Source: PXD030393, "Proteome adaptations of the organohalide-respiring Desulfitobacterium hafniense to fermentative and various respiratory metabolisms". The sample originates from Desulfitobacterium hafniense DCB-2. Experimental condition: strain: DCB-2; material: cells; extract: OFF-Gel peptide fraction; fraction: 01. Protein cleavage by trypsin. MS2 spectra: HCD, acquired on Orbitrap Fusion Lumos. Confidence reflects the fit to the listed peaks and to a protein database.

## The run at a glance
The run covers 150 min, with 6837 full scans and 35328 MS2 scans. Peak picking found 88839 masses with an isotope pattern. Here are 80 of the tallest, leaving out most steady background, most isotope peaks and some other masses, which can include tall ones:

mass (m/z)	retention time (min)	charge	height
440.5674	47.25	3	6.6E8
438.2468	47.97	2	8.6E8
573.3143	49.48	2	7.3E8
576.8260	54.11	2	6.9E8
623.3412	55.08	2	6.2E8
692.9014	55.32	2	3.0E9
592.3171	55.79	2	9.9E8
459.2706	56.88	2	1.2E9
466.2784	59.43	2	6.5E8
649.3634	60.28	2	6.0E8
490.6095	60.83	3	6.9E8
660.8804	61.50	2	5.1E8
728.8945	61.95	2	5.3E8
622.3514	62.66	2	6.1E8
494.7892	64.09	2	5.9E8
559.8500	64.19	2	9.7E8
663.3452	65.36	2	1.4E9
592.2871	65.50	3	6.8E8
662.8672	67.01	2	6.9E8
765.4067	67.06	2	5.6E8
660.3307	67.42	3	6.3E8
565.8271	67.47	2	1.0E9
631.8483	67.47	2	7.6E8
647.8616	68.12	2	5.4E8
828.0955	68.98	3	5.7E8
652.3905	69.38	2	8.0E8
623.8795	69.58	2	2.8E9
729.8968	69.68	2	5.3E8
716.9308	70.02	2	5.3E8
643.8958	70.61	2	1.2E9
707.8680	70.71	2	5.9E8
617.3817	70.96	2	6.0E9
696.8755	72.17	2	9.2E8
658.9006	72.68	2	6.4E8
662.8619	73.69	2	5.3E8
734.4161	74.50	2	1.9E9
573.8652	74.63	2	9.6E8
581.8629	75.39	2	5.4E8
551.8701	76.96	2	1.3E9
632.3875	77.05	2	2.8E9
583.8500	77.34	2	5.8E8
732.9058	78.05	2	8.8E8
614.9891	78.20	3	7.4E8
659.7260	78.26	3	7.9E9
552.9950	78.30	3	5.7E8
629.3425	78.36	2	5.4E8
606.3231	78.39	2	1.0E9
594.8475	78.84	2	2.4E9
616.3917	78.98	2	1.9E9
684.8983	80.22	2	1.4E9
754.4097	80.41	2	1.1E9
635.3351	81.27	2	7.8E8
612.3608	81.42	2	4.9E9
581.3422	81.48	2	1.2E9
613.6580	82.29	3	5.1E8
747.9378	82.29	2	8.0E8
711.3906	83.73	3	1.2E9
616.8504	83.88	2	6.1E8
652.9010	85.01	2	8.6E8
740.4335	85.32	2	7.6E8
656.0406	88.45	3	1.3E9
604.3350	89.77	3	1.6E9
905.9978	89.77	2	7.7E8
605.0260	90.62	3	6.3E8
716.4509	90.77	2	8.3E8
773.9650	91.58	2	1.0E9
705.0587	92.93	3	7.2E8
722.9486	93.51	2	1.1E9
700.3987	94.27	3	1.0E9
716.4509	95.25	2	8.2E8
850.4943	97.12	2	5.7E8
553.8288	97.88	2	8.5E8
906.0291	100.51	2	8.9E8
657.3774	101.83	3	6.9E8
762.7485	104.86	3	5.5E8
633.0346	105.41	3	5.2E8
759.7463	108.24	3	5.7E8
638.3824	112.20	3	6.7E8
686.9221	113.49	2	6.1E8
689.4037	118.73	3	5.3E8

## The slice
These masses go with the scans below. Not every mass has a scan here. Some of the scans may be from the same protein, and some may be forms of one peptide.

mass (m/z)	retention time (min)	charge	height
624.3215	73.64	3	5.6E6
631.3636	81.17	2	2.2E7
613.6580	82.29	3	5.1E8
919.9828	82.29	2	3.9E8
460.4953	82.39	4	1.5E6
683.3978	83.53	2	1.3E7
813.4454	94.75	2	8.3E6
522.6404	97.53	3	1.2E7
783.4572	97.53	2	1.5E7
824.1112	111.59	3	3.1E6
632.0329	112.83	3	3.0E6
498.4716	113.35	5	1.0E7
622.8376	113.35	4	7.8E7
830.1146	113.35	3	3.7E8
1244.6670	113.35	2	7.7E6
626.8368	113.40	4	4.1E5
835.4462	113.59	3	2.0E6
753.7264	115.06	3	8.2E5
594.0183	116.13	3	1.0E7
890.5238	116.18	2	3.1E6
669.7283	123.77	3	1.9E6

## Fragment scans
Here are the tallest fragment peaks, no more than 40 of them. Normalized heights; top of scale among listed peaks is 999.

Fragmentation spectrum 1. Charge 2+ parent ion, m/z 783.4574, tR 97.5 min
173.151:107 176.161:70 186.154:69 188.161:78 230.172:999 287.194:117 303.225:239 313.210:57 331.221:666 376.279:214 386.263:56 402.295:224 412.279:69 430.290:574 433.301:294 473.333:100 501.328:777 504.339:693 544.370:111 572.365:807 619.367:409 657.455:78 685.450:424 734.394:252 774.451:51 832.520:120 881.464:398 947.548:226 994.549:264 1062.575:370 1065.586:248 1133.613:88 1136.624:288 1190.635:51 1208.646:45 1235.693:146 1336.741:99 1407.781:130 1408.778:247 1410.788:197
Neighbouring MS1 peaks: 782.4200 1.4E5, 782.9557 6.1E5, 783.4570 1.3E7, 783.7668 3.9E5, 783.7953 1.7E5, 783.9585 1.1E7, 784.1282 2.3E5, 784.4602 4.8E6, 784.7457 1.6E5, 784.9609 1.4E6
Peak labels: cleaved tag = 230.17, a1 = 303.23, b1 = 331.22, y1 = 376.28, a2 = 402.30, b2-H2O = 412.28, b2 = 430.29, y2 = 433.30, a3 = 473.33, b3 = 501.33, y3 = 504.34, a4 = 544.37, b4 = 572.37, y4 = 619.37, a5 = 657.46, b5 = 685.45, y5 = 734.39, p-H2O 2+ = 774.45, b6 = 832.52, y6 = 881.46, b7 = 947.55, y7 = 994.55, b8 = 1062.58, y8 = 1065.59, b9 = 1133.61, y9 = 1136.62, b10 = 1190.64, y10 = 1235.69
Suggested sequence: [TMT6plex]-TVAALFDDAGK[TMT6plex] (0.99)

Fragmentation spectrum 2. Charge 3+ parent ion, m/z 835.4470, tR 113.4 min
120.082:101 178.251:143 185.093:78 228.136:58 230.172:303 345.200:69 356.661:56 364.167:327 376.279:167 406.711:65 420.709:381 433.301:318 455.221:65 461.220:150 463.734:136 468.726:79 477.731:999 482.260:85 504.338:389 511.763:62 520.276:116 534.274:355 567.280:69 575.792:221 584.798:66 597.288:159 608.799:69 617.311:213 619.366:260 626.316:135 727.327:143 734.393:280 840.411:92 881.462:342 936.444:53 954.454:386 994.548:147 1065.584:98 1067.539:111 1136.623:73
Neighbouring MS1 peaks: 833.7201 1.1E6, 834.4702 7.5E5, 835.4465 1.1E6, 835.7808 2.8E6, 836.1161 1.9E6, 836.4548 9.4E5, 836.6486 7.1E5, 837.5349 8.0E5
Peak labels: no assignments
Suggested sequence: unidentified

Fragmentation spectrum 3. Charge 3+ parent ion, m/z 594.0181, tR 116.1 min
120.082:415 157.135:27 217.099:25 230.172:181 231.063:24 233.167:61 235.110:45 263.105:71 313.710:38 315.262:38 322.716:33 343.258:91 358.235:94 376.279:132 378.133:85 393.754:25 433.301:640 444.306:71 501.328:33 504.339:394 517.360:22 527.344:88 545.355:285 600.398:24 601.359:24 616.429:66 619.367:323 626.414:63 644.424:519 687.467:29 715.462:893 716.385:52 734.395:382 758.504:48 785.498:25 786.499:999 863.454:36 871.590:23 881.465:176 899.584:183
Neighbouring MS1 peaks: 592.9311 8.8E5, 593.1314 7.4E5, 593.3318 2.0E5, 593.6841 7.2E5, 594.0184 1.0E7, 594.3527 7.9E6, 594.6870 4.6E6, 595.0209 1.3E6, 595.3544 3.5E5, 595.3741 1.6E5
Against scan 1, the neutral mass is about 214.13 Da heavier. Recurring here: scan 1's y1, y2, y3, y4, y5 and y6. Shifted by that mass: that scan's b1 to 545.36 (b3 here), b2 to 644.42 (b4 here), b3 to 715.46 (b5 here), b4 to 786.50 (b6 here), b5 to 899.58 (b7 here).
Peak labels: immonium F = 120.08, cleaved tag = 230.17, int(DD) = 231.06, int(FD-CO) = 235.11, int(FD) = 263.11, a1 = 315.26, b1 = 343.26, y1 = 376.28, int(FDD) = 378.13, y2 = 433.30, b2 = 444.31, y3 = 504.34, a3 = 517.36, b3-H2O = 527.34, b3 = 545.36, y4-H2O = 601.36, a4 = 616.43, y4 = 619.37, b4-H2O = 626.41, b4 = 644.42, a5 = 687.47, b5 = 715.46, y5-H2O = 716.39, y5 = 734.40, a6 = 758.50, b6 = 786.50, y6-H2O = 863.45, a7 = 871.59, y6 = 881.47, b7 = 899.58
Suggested sequence: [TMT6plex]-ITTVAALFDDAGK[TMT6plex] (0.99)

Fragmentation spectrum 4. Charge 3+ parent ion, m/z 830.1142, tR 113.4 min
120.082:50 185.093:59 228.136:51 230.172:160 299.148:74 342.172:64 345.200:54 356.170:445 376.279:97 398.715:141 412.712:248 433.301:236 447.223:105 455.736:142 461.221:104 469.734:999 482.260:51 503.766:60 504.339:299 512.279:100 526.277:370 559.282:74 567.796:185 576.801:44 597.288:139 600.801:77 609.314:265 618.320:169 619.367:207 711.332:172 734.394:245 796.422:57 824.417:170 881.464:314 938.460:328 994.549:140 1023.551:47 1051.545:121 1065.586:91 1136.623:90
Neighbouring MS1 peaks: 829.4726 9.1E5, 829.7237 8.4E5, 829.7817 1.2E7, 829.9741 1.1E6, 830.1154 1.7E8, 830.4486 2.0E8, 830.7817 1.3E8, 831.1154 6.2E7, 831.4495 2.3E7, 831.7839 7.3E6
Relative to scan 3, the neutral mass is about 708.29 Da heavier. Shared peaks include that scan's y1, y2, y3, y4, y5 and y6. Moved by the same mass: scan 3's b1 to 1051.55 (b7 here).
Peak labels: immonium F = 120.08, int(NL) = 228.14, cleaved tag = 230.17, b3 2+ = 299.15, b1 = 345.20, b4 2+ = 356.17, y1 = 376.28, b5 2+ = 412.71, y2 = 433.30, b6-NH3 2+ = 461.22, b6 2+ = 469.73, b2 = 482.26, y3 = 504.34, b7 2+ = 526.28, b8-H2O 2+ = 567.80, b8 2+ = 576.80, b3 = 597.29, b9-H2O 2+ = 618.32, y4 = 619.37, b4 = 711.33, y5 = 734.39, a5 = 796.42, b5 = 824.42, y6 = 881.46, b6 = 938.46, y7 = 994.55, a7 = 1023.55, b7 = 1051.55, y8 = 1065.59, y9 = 1136.62
Suggested sequence: [TMT6plex]-DHDNLNITTVAALFDDAGK[TMT6plex] (0.99)

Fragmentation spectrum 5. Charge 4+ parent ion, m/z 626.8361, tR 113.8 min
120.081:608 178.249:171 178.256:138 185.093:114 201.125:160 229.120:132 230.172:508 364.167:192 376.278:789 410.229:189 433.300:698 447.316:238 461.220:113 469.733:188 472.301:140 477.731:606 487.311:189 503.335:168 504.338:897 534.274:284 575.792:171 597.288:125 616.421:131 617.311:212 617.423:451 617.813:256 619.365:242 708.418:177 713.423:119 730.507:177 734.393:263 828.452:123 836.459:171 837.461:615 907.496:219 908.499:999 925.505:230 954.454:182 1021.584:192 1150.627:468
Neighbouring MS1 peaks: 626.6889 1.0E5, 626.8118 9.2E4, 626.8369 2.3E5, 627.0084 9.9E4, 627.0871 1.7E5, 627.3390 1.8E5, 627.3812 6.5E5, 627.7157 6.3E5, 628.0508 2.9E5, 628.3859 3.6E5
Peak labels: immonium F = 120.08, int(TV) = 201.13, cleaved tag = 230.17, b4 2+ = 364.17, y1 = 376.28, y2 = 433.30, b6 2+ = 477.73, y3-NH3 = 487.31, y3 = 504.34, b7 2+ = 534.27, b8-H2O 2+ = 575.79, y4 = 619.37, y5 = 734.39, b6 = 954.45
Suggested sequence: [TMT6plex]-DH[Oxidation]DNLNITTVAALFDDAGK[TMT6plex] (0.30)

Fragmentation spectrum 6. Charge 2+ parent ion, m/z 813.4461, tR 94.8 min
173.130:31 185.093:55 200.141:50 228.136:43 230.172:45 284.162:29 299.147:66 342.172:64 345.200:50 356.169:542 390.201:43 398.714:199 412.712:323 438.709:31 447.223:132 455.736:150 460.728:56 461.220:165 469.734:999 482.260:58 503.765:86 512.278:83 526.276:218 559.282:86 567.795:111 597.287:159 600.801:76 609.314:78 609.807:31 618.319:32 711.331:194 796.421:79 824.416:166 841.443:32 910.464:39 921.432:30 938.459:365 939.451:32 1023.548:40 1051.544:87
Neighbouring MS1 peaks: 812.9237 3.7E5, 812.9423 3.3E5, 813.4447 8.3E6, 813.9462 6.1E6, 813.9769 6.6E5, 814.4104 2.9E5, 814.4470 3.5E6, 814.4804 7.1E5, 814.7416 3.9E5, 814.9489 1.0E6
Compared with scan 4, this peptide measures about 862.44 Da lighter. Shared peaks include scan 4's b2, b3, b4, b5, b6, b6 2+, b7 and b7 2+.
Peak labels: int(NL-CO) = 200.14, int(NL) = 228.14, cleaved tag = 230.17, b1 = 345.20, b6-H2O 2+ = 460.73, b6-NH3 2+ = 461.22, b6 2+ = 469.73, b2 = 482.26, b7 2+ = 526.28, b8-H2O 2+ = 567.80, b3 = 597.29, b9-H2O 2+ = 618.32, b4 = 711.33, a5 = 796.42, b5 = 824.42, a6 = 910.46, b6-NH3 = 921.43, b6 = 938.46, a7 = 1023.55, b7 = 1051.54
Suggested sequence: [TMT6plex]-DHDNLNITTVAAL (0.99)

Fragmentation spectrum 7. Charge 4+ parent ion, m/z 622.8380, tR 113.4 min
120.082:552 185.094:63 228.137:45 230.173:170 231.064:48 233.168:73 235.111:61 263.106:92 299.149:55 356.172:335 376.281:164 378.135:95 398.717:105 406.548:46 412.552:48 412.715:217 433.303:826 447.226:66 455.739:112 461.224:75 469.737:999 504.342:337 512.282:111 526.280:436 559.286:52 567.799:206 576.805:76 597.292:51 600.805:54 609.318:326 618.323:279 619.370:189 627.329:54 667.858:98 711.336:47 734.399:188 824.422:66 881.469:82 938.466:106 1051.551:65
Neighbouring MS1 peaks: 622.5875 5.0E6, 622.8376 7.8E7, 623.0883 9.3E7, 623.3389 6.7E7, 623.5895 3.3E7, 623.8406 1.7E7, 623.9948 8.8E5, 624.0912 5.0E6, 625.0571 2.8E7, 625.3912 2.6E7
The same neutral mass as scan 4, at another charge and at about the same time. Recurring here: that scan's b7 2+, b8 2+, y1, y2, y3, y4, y5 and y6.
Peak labels: immonium F = 120.08, int(NL) = 228.14, cleaved tag = 230.17, int(DD) = 231.06, int(FD-CO) = 235.11, int(FD) = 263.11, b3 2+ = 299.15, b4 2+ = 356.17, y1 = 376.28, int(FDD) = 378.14, b5 2+ = 412.72, y2 = 433.30, b6-NH3 2+ = 461.22, b6 2+ = 469.74, y3 = 504.34, b7 2+ = 526.28, b8-H2O 2+ = 567.80, b8 2+ = 576.81, b3 = 597.29, b9-H2O 2+ = 618.32, y4 = 619.37, b9 2+ = 627.33, b10-H2O 2+ = 667.86, b4 = 711.34, y5 = 734.40, b5 = 824.42, y6 = 881.47, b6 = 938.47, b7 = 1051.55
Suggested sequence: [TMT6plex]-DHDNLNITTVAALFDDAGK[TMT6plex] (0.99)

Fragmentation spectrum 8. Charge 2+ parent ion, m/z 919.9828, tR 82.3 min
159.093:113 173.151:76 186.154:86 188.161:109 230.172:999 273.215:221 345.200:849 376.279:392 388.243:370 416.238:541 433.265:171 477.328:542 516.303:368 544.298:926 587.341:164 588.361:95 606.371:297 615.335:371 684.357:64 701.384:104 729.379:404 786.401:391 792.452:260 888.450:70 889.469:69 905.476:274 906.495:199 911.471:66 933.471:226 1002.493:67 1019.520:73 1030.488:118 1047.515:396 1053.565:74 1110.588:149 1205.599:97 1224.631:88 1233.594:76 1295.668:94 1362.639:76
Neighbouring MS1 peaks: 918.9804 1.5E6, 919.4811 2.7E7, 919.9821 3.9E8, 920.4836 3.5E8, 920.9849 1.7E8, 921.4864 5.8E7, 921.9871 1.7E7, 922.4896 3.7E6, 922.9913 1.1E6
Peak labels: immonium W = 159.09, cleaved tag = 230.17, b1 = 345.20, y1 = 376.28, a2 = 388.24, b2 = 416.24, y2 = 477.33, a3 = 516.30, b3 = 544.30, a4 = 587.34, y3-H2O = 588.36, y3 = 606.37, b4 = 615.34, a5 = 701.38, b5 = 729.38, b6 = 786.40, y4 = 792.45, y5-NH3 = 889.47, a7 = 905.48, y5 = 906.50, p-NH3 2+ = 911.47, b7 = 933.47, a8 = 1019.52, b8-NH3 = 1030.49, b8 = 1047.52, y6 = 1053.57, y7 = 1110.59, a9 = 1205.60, y8 = 1224.63, b9 = 1233.59, y9 = 1295.67, b10 = 1362.64
Suggested sequence: [TMT6plex]-DAQANGFNWETK[TMT6plex] (0.99)

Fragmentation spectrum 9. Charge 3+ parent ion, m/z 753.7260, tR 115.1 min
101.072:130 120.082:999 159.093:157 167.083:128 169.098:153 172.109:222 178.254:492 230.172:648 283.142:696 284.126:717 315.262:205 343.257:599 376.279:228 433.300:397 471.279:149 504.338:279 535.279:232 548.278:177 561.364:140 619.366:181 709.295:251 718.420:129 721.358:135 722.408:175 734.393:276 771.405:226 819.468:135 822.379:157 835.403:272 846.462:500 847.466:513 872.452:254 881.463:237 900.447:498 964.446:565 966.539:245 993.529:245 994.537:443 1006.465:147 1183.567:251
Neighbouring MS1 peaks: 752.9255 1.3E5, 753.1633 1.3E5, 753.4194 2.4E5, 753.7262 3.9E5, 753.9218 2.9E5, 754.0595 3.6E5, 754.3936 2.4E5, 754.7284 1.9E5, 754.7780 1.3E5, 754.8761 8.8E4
Compared with scan 4, the neutral mass is about 229.16 Da lighter. Shared peaks include that scan's y1, y2, y3, y4, y5 and y6. Moved by the same mass: scan 4's b6 to 709.30, b7 to 822.38.
Peak labels: immonium F = 120.08, cleaved tag = 230.17, y1 = 376.28, y2 = 433.30, y3 = 504.34, y4 = 619.37, b6 = 709.30, y5 = 734.39, b7 = 822.38, y6 = 881.46, b9-H2O = 1006.47
Suggested sequence: DHDNLNITTVAALFDDAGK[TMT6plex] (0.99)

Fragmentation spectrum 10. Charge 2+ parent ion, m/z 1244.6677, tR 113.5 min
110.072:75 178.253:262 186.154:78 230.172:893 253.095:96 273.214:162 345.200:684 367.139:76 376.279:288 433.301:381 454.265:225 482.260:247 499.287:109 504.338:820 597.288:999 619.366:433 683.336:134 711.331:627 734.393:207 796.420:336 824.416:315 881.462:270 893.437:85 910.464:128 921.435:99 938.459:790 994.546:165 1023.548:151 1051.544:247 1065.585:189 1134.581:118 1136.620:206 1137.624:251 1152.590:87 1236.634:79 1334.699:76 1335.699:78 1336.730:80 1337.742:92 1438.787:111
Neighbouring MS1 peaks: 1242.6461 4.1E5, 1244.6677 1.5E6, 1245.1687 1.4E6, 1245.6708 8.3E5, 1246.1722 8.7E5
Same neutral mass as scan 4, in a different charge state and at about the same time. Recurring here: that scan's y2, y3, y4, y5, y6, y7, y8 and y9.
Peak labels: immonium H = 110.07, cleaved tag = 230.17, int(HD) = 253.10, b1 = 345.20, int(HDN) = 367.14, y1 = 376.28, y2 = 433.30, a2 = 454.27, b2 = 482.26, y3 = 504.34, b3 = 597.29, y4 = 619.37, a4 = 683.34, b4 = 711.33, y5 = 734.39, a5 = 796.42, b5 = 824.42, y6 = 881.46, a6 = 910.46, b6-NH3 = 921.44, b6 = 938.46, y7 = 994.55, a7 = 1023.55, b7 = 1051.54, y8 = 1065.59, b8-H2O = 1134.58, y9 = 1136.62, y9 M+1 = 1137.62, b8 = 1152.59, b10-H2O = 1334.70, b10-H2O M+1 = 1335.70, y11 = 1336.73, y11 M+1 = 1337.74
Suggested sequence: [TMT6plex]-DHDNLNITTVAALFDDAGK[TMT6plex] (0.99)

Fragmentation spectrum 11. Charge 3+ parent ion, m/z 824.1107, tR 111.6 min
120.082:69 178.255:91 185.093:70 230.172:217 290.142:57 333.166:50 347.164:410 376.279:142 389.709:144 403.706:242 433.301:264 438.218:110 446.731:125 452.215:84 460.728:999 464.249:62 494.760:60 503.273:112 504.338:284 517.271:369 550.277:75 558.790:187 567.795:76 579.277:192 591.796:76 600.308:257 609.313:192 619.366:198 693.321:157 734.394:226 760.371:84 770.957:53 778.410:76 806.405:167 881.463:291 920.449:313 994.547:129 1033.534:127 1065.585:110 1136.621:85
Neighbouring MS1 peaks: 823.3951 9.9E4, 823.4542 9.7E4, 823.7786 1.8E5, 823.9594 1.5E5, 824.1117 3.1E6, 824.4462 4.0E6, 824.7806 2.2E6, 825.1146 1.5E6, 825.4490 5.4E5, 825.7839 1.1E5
Compared with scan 4, the neutral mass is about 18.01 Da lighter. Recurring here: scan 4's y2, y3, y4, y5, y6, y7, y8 and y9. Moved by the same mass, divided by the ion's charge: that scan's b2 to 464.25, b3 to 579.28, b3 2+ to 290.14, b4 to 693.32, b4 2+ to 347.16.
Peak labels: immonium F = 120.08, cleaved tag = 230.17, b3 2+ = 290.14, b4 2+ = 347.16, y1 = 376.28, b5 2+ = 403.71, y2 = 433.30, b6-NH3 2+ = 452.22, b6 2+ = 460.73, b2 = 464.25, y3 = 504.34, b7 2+ = 517.27, b8-H2O 2+ = 558.79, b8 2+ = 567.80, b3 = 579.28, b9-H2O 2+ = 609.31, y4 = 619.37, b4 = 693.32, y5 = 734.39, a5 = 778.41, b5 = 806.41, y6 = 881.46, b6 = 920.45, y7 = 994.55, b7 = 1033.53, y8 = 1065.59, y9 = 1136.62
Suggested sequence: [TMT6plex]-D[Dehydrated]HDNLNITTVAALFDDAGK[TMT6plex] (0.80); else [TMT6plex]-DHD[Dehydrated]NLNITTVAALFDDAGK[TMT6plex] (0.05)
The fragments leave the site open.

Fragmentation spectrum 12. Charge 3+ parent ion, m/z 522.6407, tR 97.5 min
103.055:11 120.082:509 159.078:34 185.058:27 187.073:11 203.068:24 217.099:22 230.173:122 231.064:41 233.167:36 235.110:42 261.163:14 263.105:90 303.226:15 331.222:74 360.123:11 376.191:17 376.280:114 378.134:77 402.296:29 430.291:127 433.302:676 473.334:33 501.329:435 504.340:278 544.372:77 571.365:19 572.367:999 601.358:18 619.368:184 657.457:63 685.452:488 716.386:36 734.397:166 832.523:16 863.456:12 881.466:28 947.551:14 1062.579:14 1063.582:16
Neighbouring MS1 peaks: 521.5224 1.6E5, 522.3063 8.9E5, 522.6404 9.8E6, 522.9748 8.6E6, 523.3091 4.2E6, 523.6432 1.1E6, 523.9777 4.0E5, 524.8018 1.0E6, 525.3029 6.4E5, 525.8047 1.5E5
Same neutral mass as scan 1, at another charge and at about the same time. Shared peaks include scan 1's b7, b8, y1, y2, y3, y4, y5 and y6.
Peak labels: immonium F = 120.08, int(DA-CO) = 159.08, int(DA) = 187.07, int(DD-CO) = 203.07, cleaved tag = 230.17, int(DD) = 231.06, int(LF-CO) = 233.17, int(FD-CO) = 235.11, int(LF) = 261.16, int(FD) = 263.11, a1 = 303.23, b1 = 331.22, int(LFD) = 376.19, y1 = 376.28, int(FDD) = 378.13, a2 = 402.30, b2 = 430.29, y2 = 433.30, a3 = 473.33, b3 = 501.33, y3 = 504.34, a4 = 544.37, b4 = 572.37, y4-H2O = 601.36, y4 = 619.37, a5 = 657.46, b5 = 685.45, y5-H2O = 716.39, y5 = 734.40, b6 = 832.52, y6-H2O = 863.46, y6 = 881.47, b7 = 947.55, b8 = 1062.58, b8 M+1 = 1063.58
Suggested sequence: [TMT6plex]-TVAALFDDAGK[TMT6plex] (0.99)

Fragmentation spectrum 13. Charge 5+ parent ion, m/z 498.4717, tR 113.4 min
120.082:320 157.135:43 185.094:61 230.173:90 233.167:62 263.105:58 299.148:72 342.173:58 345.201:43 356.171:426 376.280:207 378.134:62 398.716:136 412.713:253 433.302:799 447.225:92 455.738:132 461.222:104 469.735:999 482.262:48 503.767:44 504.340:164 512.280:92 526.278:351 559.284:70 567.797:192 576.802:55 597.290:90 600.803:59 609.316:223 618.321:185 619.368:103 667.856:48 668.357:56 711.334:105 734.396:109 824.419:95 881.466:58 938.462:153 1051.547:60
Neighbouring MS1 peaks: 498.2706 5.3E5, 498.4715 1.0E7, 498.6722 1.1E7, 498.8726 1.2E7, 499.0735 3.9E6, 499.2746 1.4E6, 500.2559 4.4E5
The same neutral mass as scan 7, in a different charge state and at about the same time. Shared peaks include that scan's b7 2+, b8 2+, y1, y2, y3, y4, y5 and y6.
Peak labels: immonium F = 120.08, cleaved tag = 230.17, int(FD) = 263.11, b3 2+ = 299.15, b1 = 345.20, b4 2+ = 356.17, y1 = 376.28, int(FDD) = 378.13, b5 2+ = 412.71, y2 = 433.30, b6-NH3 2+ = 461.22, b6 2+ = 469.74, b2 = 482.26, y3 = 504.34, b7 2+ = 526.28, b8-H2O 2+ = 567.80, b8 2+ = 576.80, b3 = 597.29, b9-H2O 2+ = 618.32, y4 = 619.37, b10-H2O 2+ = 667.86, b10-H2O 2+ M+1 = 668.36, b4 = 711.33, y5 = 734.40, b5 = 824.42, y6 = 881.47, b6 = 938.46, b7 = 1051.55
Suggested sequence: [TMT6plex]-DHDNLNITTVAALFDDAGK[TMT6plex] (0.99)

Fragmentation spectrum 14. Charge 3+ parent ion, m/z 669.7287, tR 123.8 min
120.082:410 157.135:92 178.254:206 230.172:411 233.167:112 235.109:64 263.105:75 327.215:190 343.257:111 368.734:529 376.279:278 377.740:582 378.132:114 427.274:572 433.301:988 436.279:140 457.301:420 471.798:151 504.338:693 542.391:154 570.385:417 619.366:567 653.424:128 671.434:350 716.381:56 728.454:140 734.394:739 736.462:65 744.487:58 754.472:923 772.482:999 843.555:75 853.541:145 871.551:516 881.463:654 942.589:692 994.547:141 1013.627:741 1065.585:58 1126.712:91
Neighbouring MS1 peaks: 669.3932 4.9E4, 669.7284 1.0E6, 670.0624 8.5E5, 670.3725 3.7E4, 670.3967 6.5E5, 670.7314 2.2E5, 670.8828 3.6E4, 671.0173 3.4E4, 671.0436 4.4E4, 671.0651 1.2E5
Relative to scan 3, this peptide measures about 227.13 Da heavier. The peaks in common include scan 3's b1, y1, y2, y3, y4, y5 and y6. Moved by the same mass: scan 3's b2 to 671.43 (b4 here), b3 to 772.48 (b5 here), b4 to 871.55 (b6 here), b5 to 942.59 (b7 here), b6 to 1013.63 (b8 here).
Peak labels: immonium F = 120.08, cleaved tag = 230.17, int(FD-CO) = 235.11, int(FD) = 263.11, b1 = 343.26, y1 = 376.28, int(FDD) = 378.13, y2 = 433.30, b2 = 457.30, y3 = 504.34, a3 = 542.39, b3 = 570.39, y4 = 619.37, b4-H2O = 653.42, b4 = 671.43, y5-H2O = 716.38, y5 = 734.39, a5 = 744.49, b5-H2O = 754.47, b5 = 772.48, a6 = 843.56, b6-H2O = 853.54, b6 = 871.55, y6 = 881.46, b7 = 942.59, y7 = 994.55, b8 = 1013.63, y8 = 1065.59, b9 = 1126.71
Suggested sequence: [TMT6plex]-LNITTVAALFDDAGK[TMT6plex] (0.99)

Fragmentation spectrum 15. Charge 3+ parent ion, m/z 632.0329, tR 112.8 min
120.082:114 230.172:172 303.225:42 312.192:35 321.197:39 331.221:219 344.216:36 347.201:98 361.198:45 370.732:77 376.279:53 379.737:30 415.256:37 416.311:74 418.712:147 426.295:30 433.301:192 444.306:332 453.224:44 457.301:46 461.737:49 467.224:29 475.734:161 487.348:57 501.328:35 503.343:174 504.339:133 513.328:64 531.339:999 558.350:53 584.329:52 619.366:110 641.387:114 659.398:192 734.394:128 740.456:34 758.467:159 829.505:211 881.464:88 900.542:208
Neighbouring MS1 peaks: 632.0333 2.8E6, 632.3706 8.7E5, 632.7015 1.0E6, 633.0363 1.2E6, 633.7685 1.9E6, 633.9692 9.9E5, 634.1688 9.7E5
Against scan 14, the neutral mass is about 113.09 Da lighter. The peaks in common include scan 14's y1, y2, y3, y4, y5 and y6. Moved by the same mass: that scan's b2 to 344.22 (b1 here), b3 to 457.30 (b2 here), b4 to 558.35 (b3 here), b5 to 659.40 (b4 here), b6 to 758.47 (b5 here).
Peak labels: immonium F = 120.08, cleaved tag = 230.17, b1 = 344.22, y1 = 376.28, int(ITTV) = 415.26, y2 = 433.30, b2 = 457.30, y3 = 504.34, b3 = 558.35, y4 = 619.37, b4-H2O = 641.39, b4 = 659.40, y5 = 734.39, b5-H2O = 740.46, b5 = 758.47, b6 = 829.51, y6 = 881.46, b7 = 900.54
Suggested sequence: [TMT6plex]-NITTVAALFDDAGK[TMT6plex] (0.99)

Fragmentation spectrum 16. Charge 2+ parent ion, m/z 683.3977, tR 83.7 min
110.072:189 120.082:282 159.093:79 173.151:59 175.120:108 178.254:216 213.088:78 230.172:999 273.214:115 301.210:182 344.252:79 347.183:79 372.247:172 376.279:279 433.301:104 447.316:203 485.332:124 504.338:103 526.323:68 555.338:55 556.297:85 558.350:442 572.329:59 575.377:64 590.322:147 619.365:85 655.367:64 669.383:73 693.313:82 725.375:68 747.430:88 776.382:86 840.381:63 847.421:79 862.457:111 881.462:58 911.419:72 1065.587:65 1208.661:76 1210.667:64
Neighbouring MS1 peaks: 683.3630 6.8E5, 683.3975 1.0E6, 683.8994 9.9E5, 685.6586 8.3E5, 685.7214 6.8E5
Relative to scan 1, this peptide measures about 200.12 Da lighter. Shared peaks include scan 1's y1, y2, y3, y4, y6 and y8. Moved by the same mass: scan 1's b3 to 301.21 (b1 here), b4 to 372.25 (b2 here), b5 to 485.33 (b3 here), b7 to 747.43 (b5 here), b8 to 862.46 (b6 here).
Peak labels: immonium F = 120.08, cleaved tag = 230.17, a1 = 273.21, b1 = 301.21, a2 = 344.25, b2 = 372.25, y1 = 376.28, y2 = 433.30, b3 = 485.33, y3 = 504.34, y4 = 619.37, b5 = 747.43, b6 = 862.46, y6 = 881.46, y8 = 1065.59
Suggested sequence: [TMT6plex]-AALFDDAGK[TMT6plex] (0.99)

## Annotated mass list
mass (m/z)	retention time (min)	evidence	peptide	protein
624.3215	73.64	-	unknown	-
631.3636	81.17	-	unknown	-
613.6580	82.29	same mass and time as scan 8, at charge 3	[TMT6plex]-DAQANGFNWETK[TMT6plex]	Peptidoglycan-binding LysM (B8FSR2)
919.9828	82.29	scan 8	[TMT6plex]-DAQANGFNWETK[TMT6plex]	Peptidoglycan-binding LysM (B8FSR2)
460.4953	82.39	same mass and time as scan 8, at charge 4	[TMT6plex]-DAQANGFNWETK[TMT6plex]	Peptidoglycan-binding LysM (B8FSR2)
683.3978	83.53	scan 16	[TMT6plex]-AALFDDAGK[TMT6plex]	Peptidoglycan-binding LysM (B8FSR2)
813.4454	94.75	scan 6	[TMT6plex]-DHDNLNITTVAAL	Peptidoglycan-binding LysM (B8FSR2)
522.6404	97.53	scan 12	[TMT6plex]-TVAALFDDAGK[TMT6plex]	Peptidoglycan-binding LysM (B8FSR2)
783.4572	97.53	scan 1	[TMT6plex]-TVAALFDDAGK[TMT6plex]	Peptidoglycan-binding LysM (B8FSR2)
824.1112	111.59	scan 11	[TMT6plex]-D[Dehydrated]HDNLNITTVAALFDDAGK[TMT6plex] (site uncertain)	Peptidoglycan-binding LysM (B8FSR2)
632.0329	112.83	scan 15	[TMT6plex]-NITTVAALFDDAGK[TMT6plex]	Peptidoglycan-binding LysM (B8FSR2)
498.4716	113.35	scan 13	[TMT6plex]-DHDNLNITTVAALFDDAGK[TMT6plex]	Peptidoglycan-binding LysM (B8FSR2)
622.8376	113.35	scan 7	[TMT6plex]-DHDNLNITTVAALFDDAGK[TMT6plex]	Peptidoglycan-binding LysM (B8FSR2)
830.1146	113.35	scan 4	[TMT6plex]-DHDNLNITTVAALFDDAGK[TMT6plex]	Peptidoglycan-binding LysM (B8FSR2)
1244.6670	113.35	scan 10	[TMT6plex]-DHDNLNITTVAALFDDAGK[TMT6plex]	Peptidoglycan-binding LysM (B8FSR2)
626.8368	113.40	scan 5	[TMT6plex]-DH[Oxidation]DNLNITTVAALFDDAGK[TMT6plex] (only a guess)	Peptidoglycan-binding LysM (B8FSR2), if the peptide is right
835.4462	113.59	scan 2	unknown	-
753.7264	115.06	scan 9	DHDNLNITTVAALFDDAGK[TMT6plex]	Peptidoglycan-binding LysM (B8FSR2)
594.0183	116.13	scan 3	[TMT6plex]-ITTVAALFDDAGK[TMT6plex]	Peptidoglycan-binding LysM (B8FSR2)
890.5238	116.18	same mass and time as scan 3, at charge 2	[TMT6plex]-ITTVAALFDDAGK[TMT6plex]	Peptidoglycan-binding LysM (B8FSR2)
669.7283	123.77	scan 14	[TMT6plex]-LNITTVAALFDDAGK[TMT6plex]	Peptidoglycan-binding LysM (B8FSR2)

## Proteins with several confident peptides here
- Scans 1, 3, 4, 6, 7, 8, 9, 10, 11, 12, 13, 14, 15 and 16: 8 peptides of Peptidoglycan-binding LysM (Dhaf_2242, B8FSR2). These scans cover residues 160-178 and 210-221 of its 334 residues. Scan 5 may belong here too.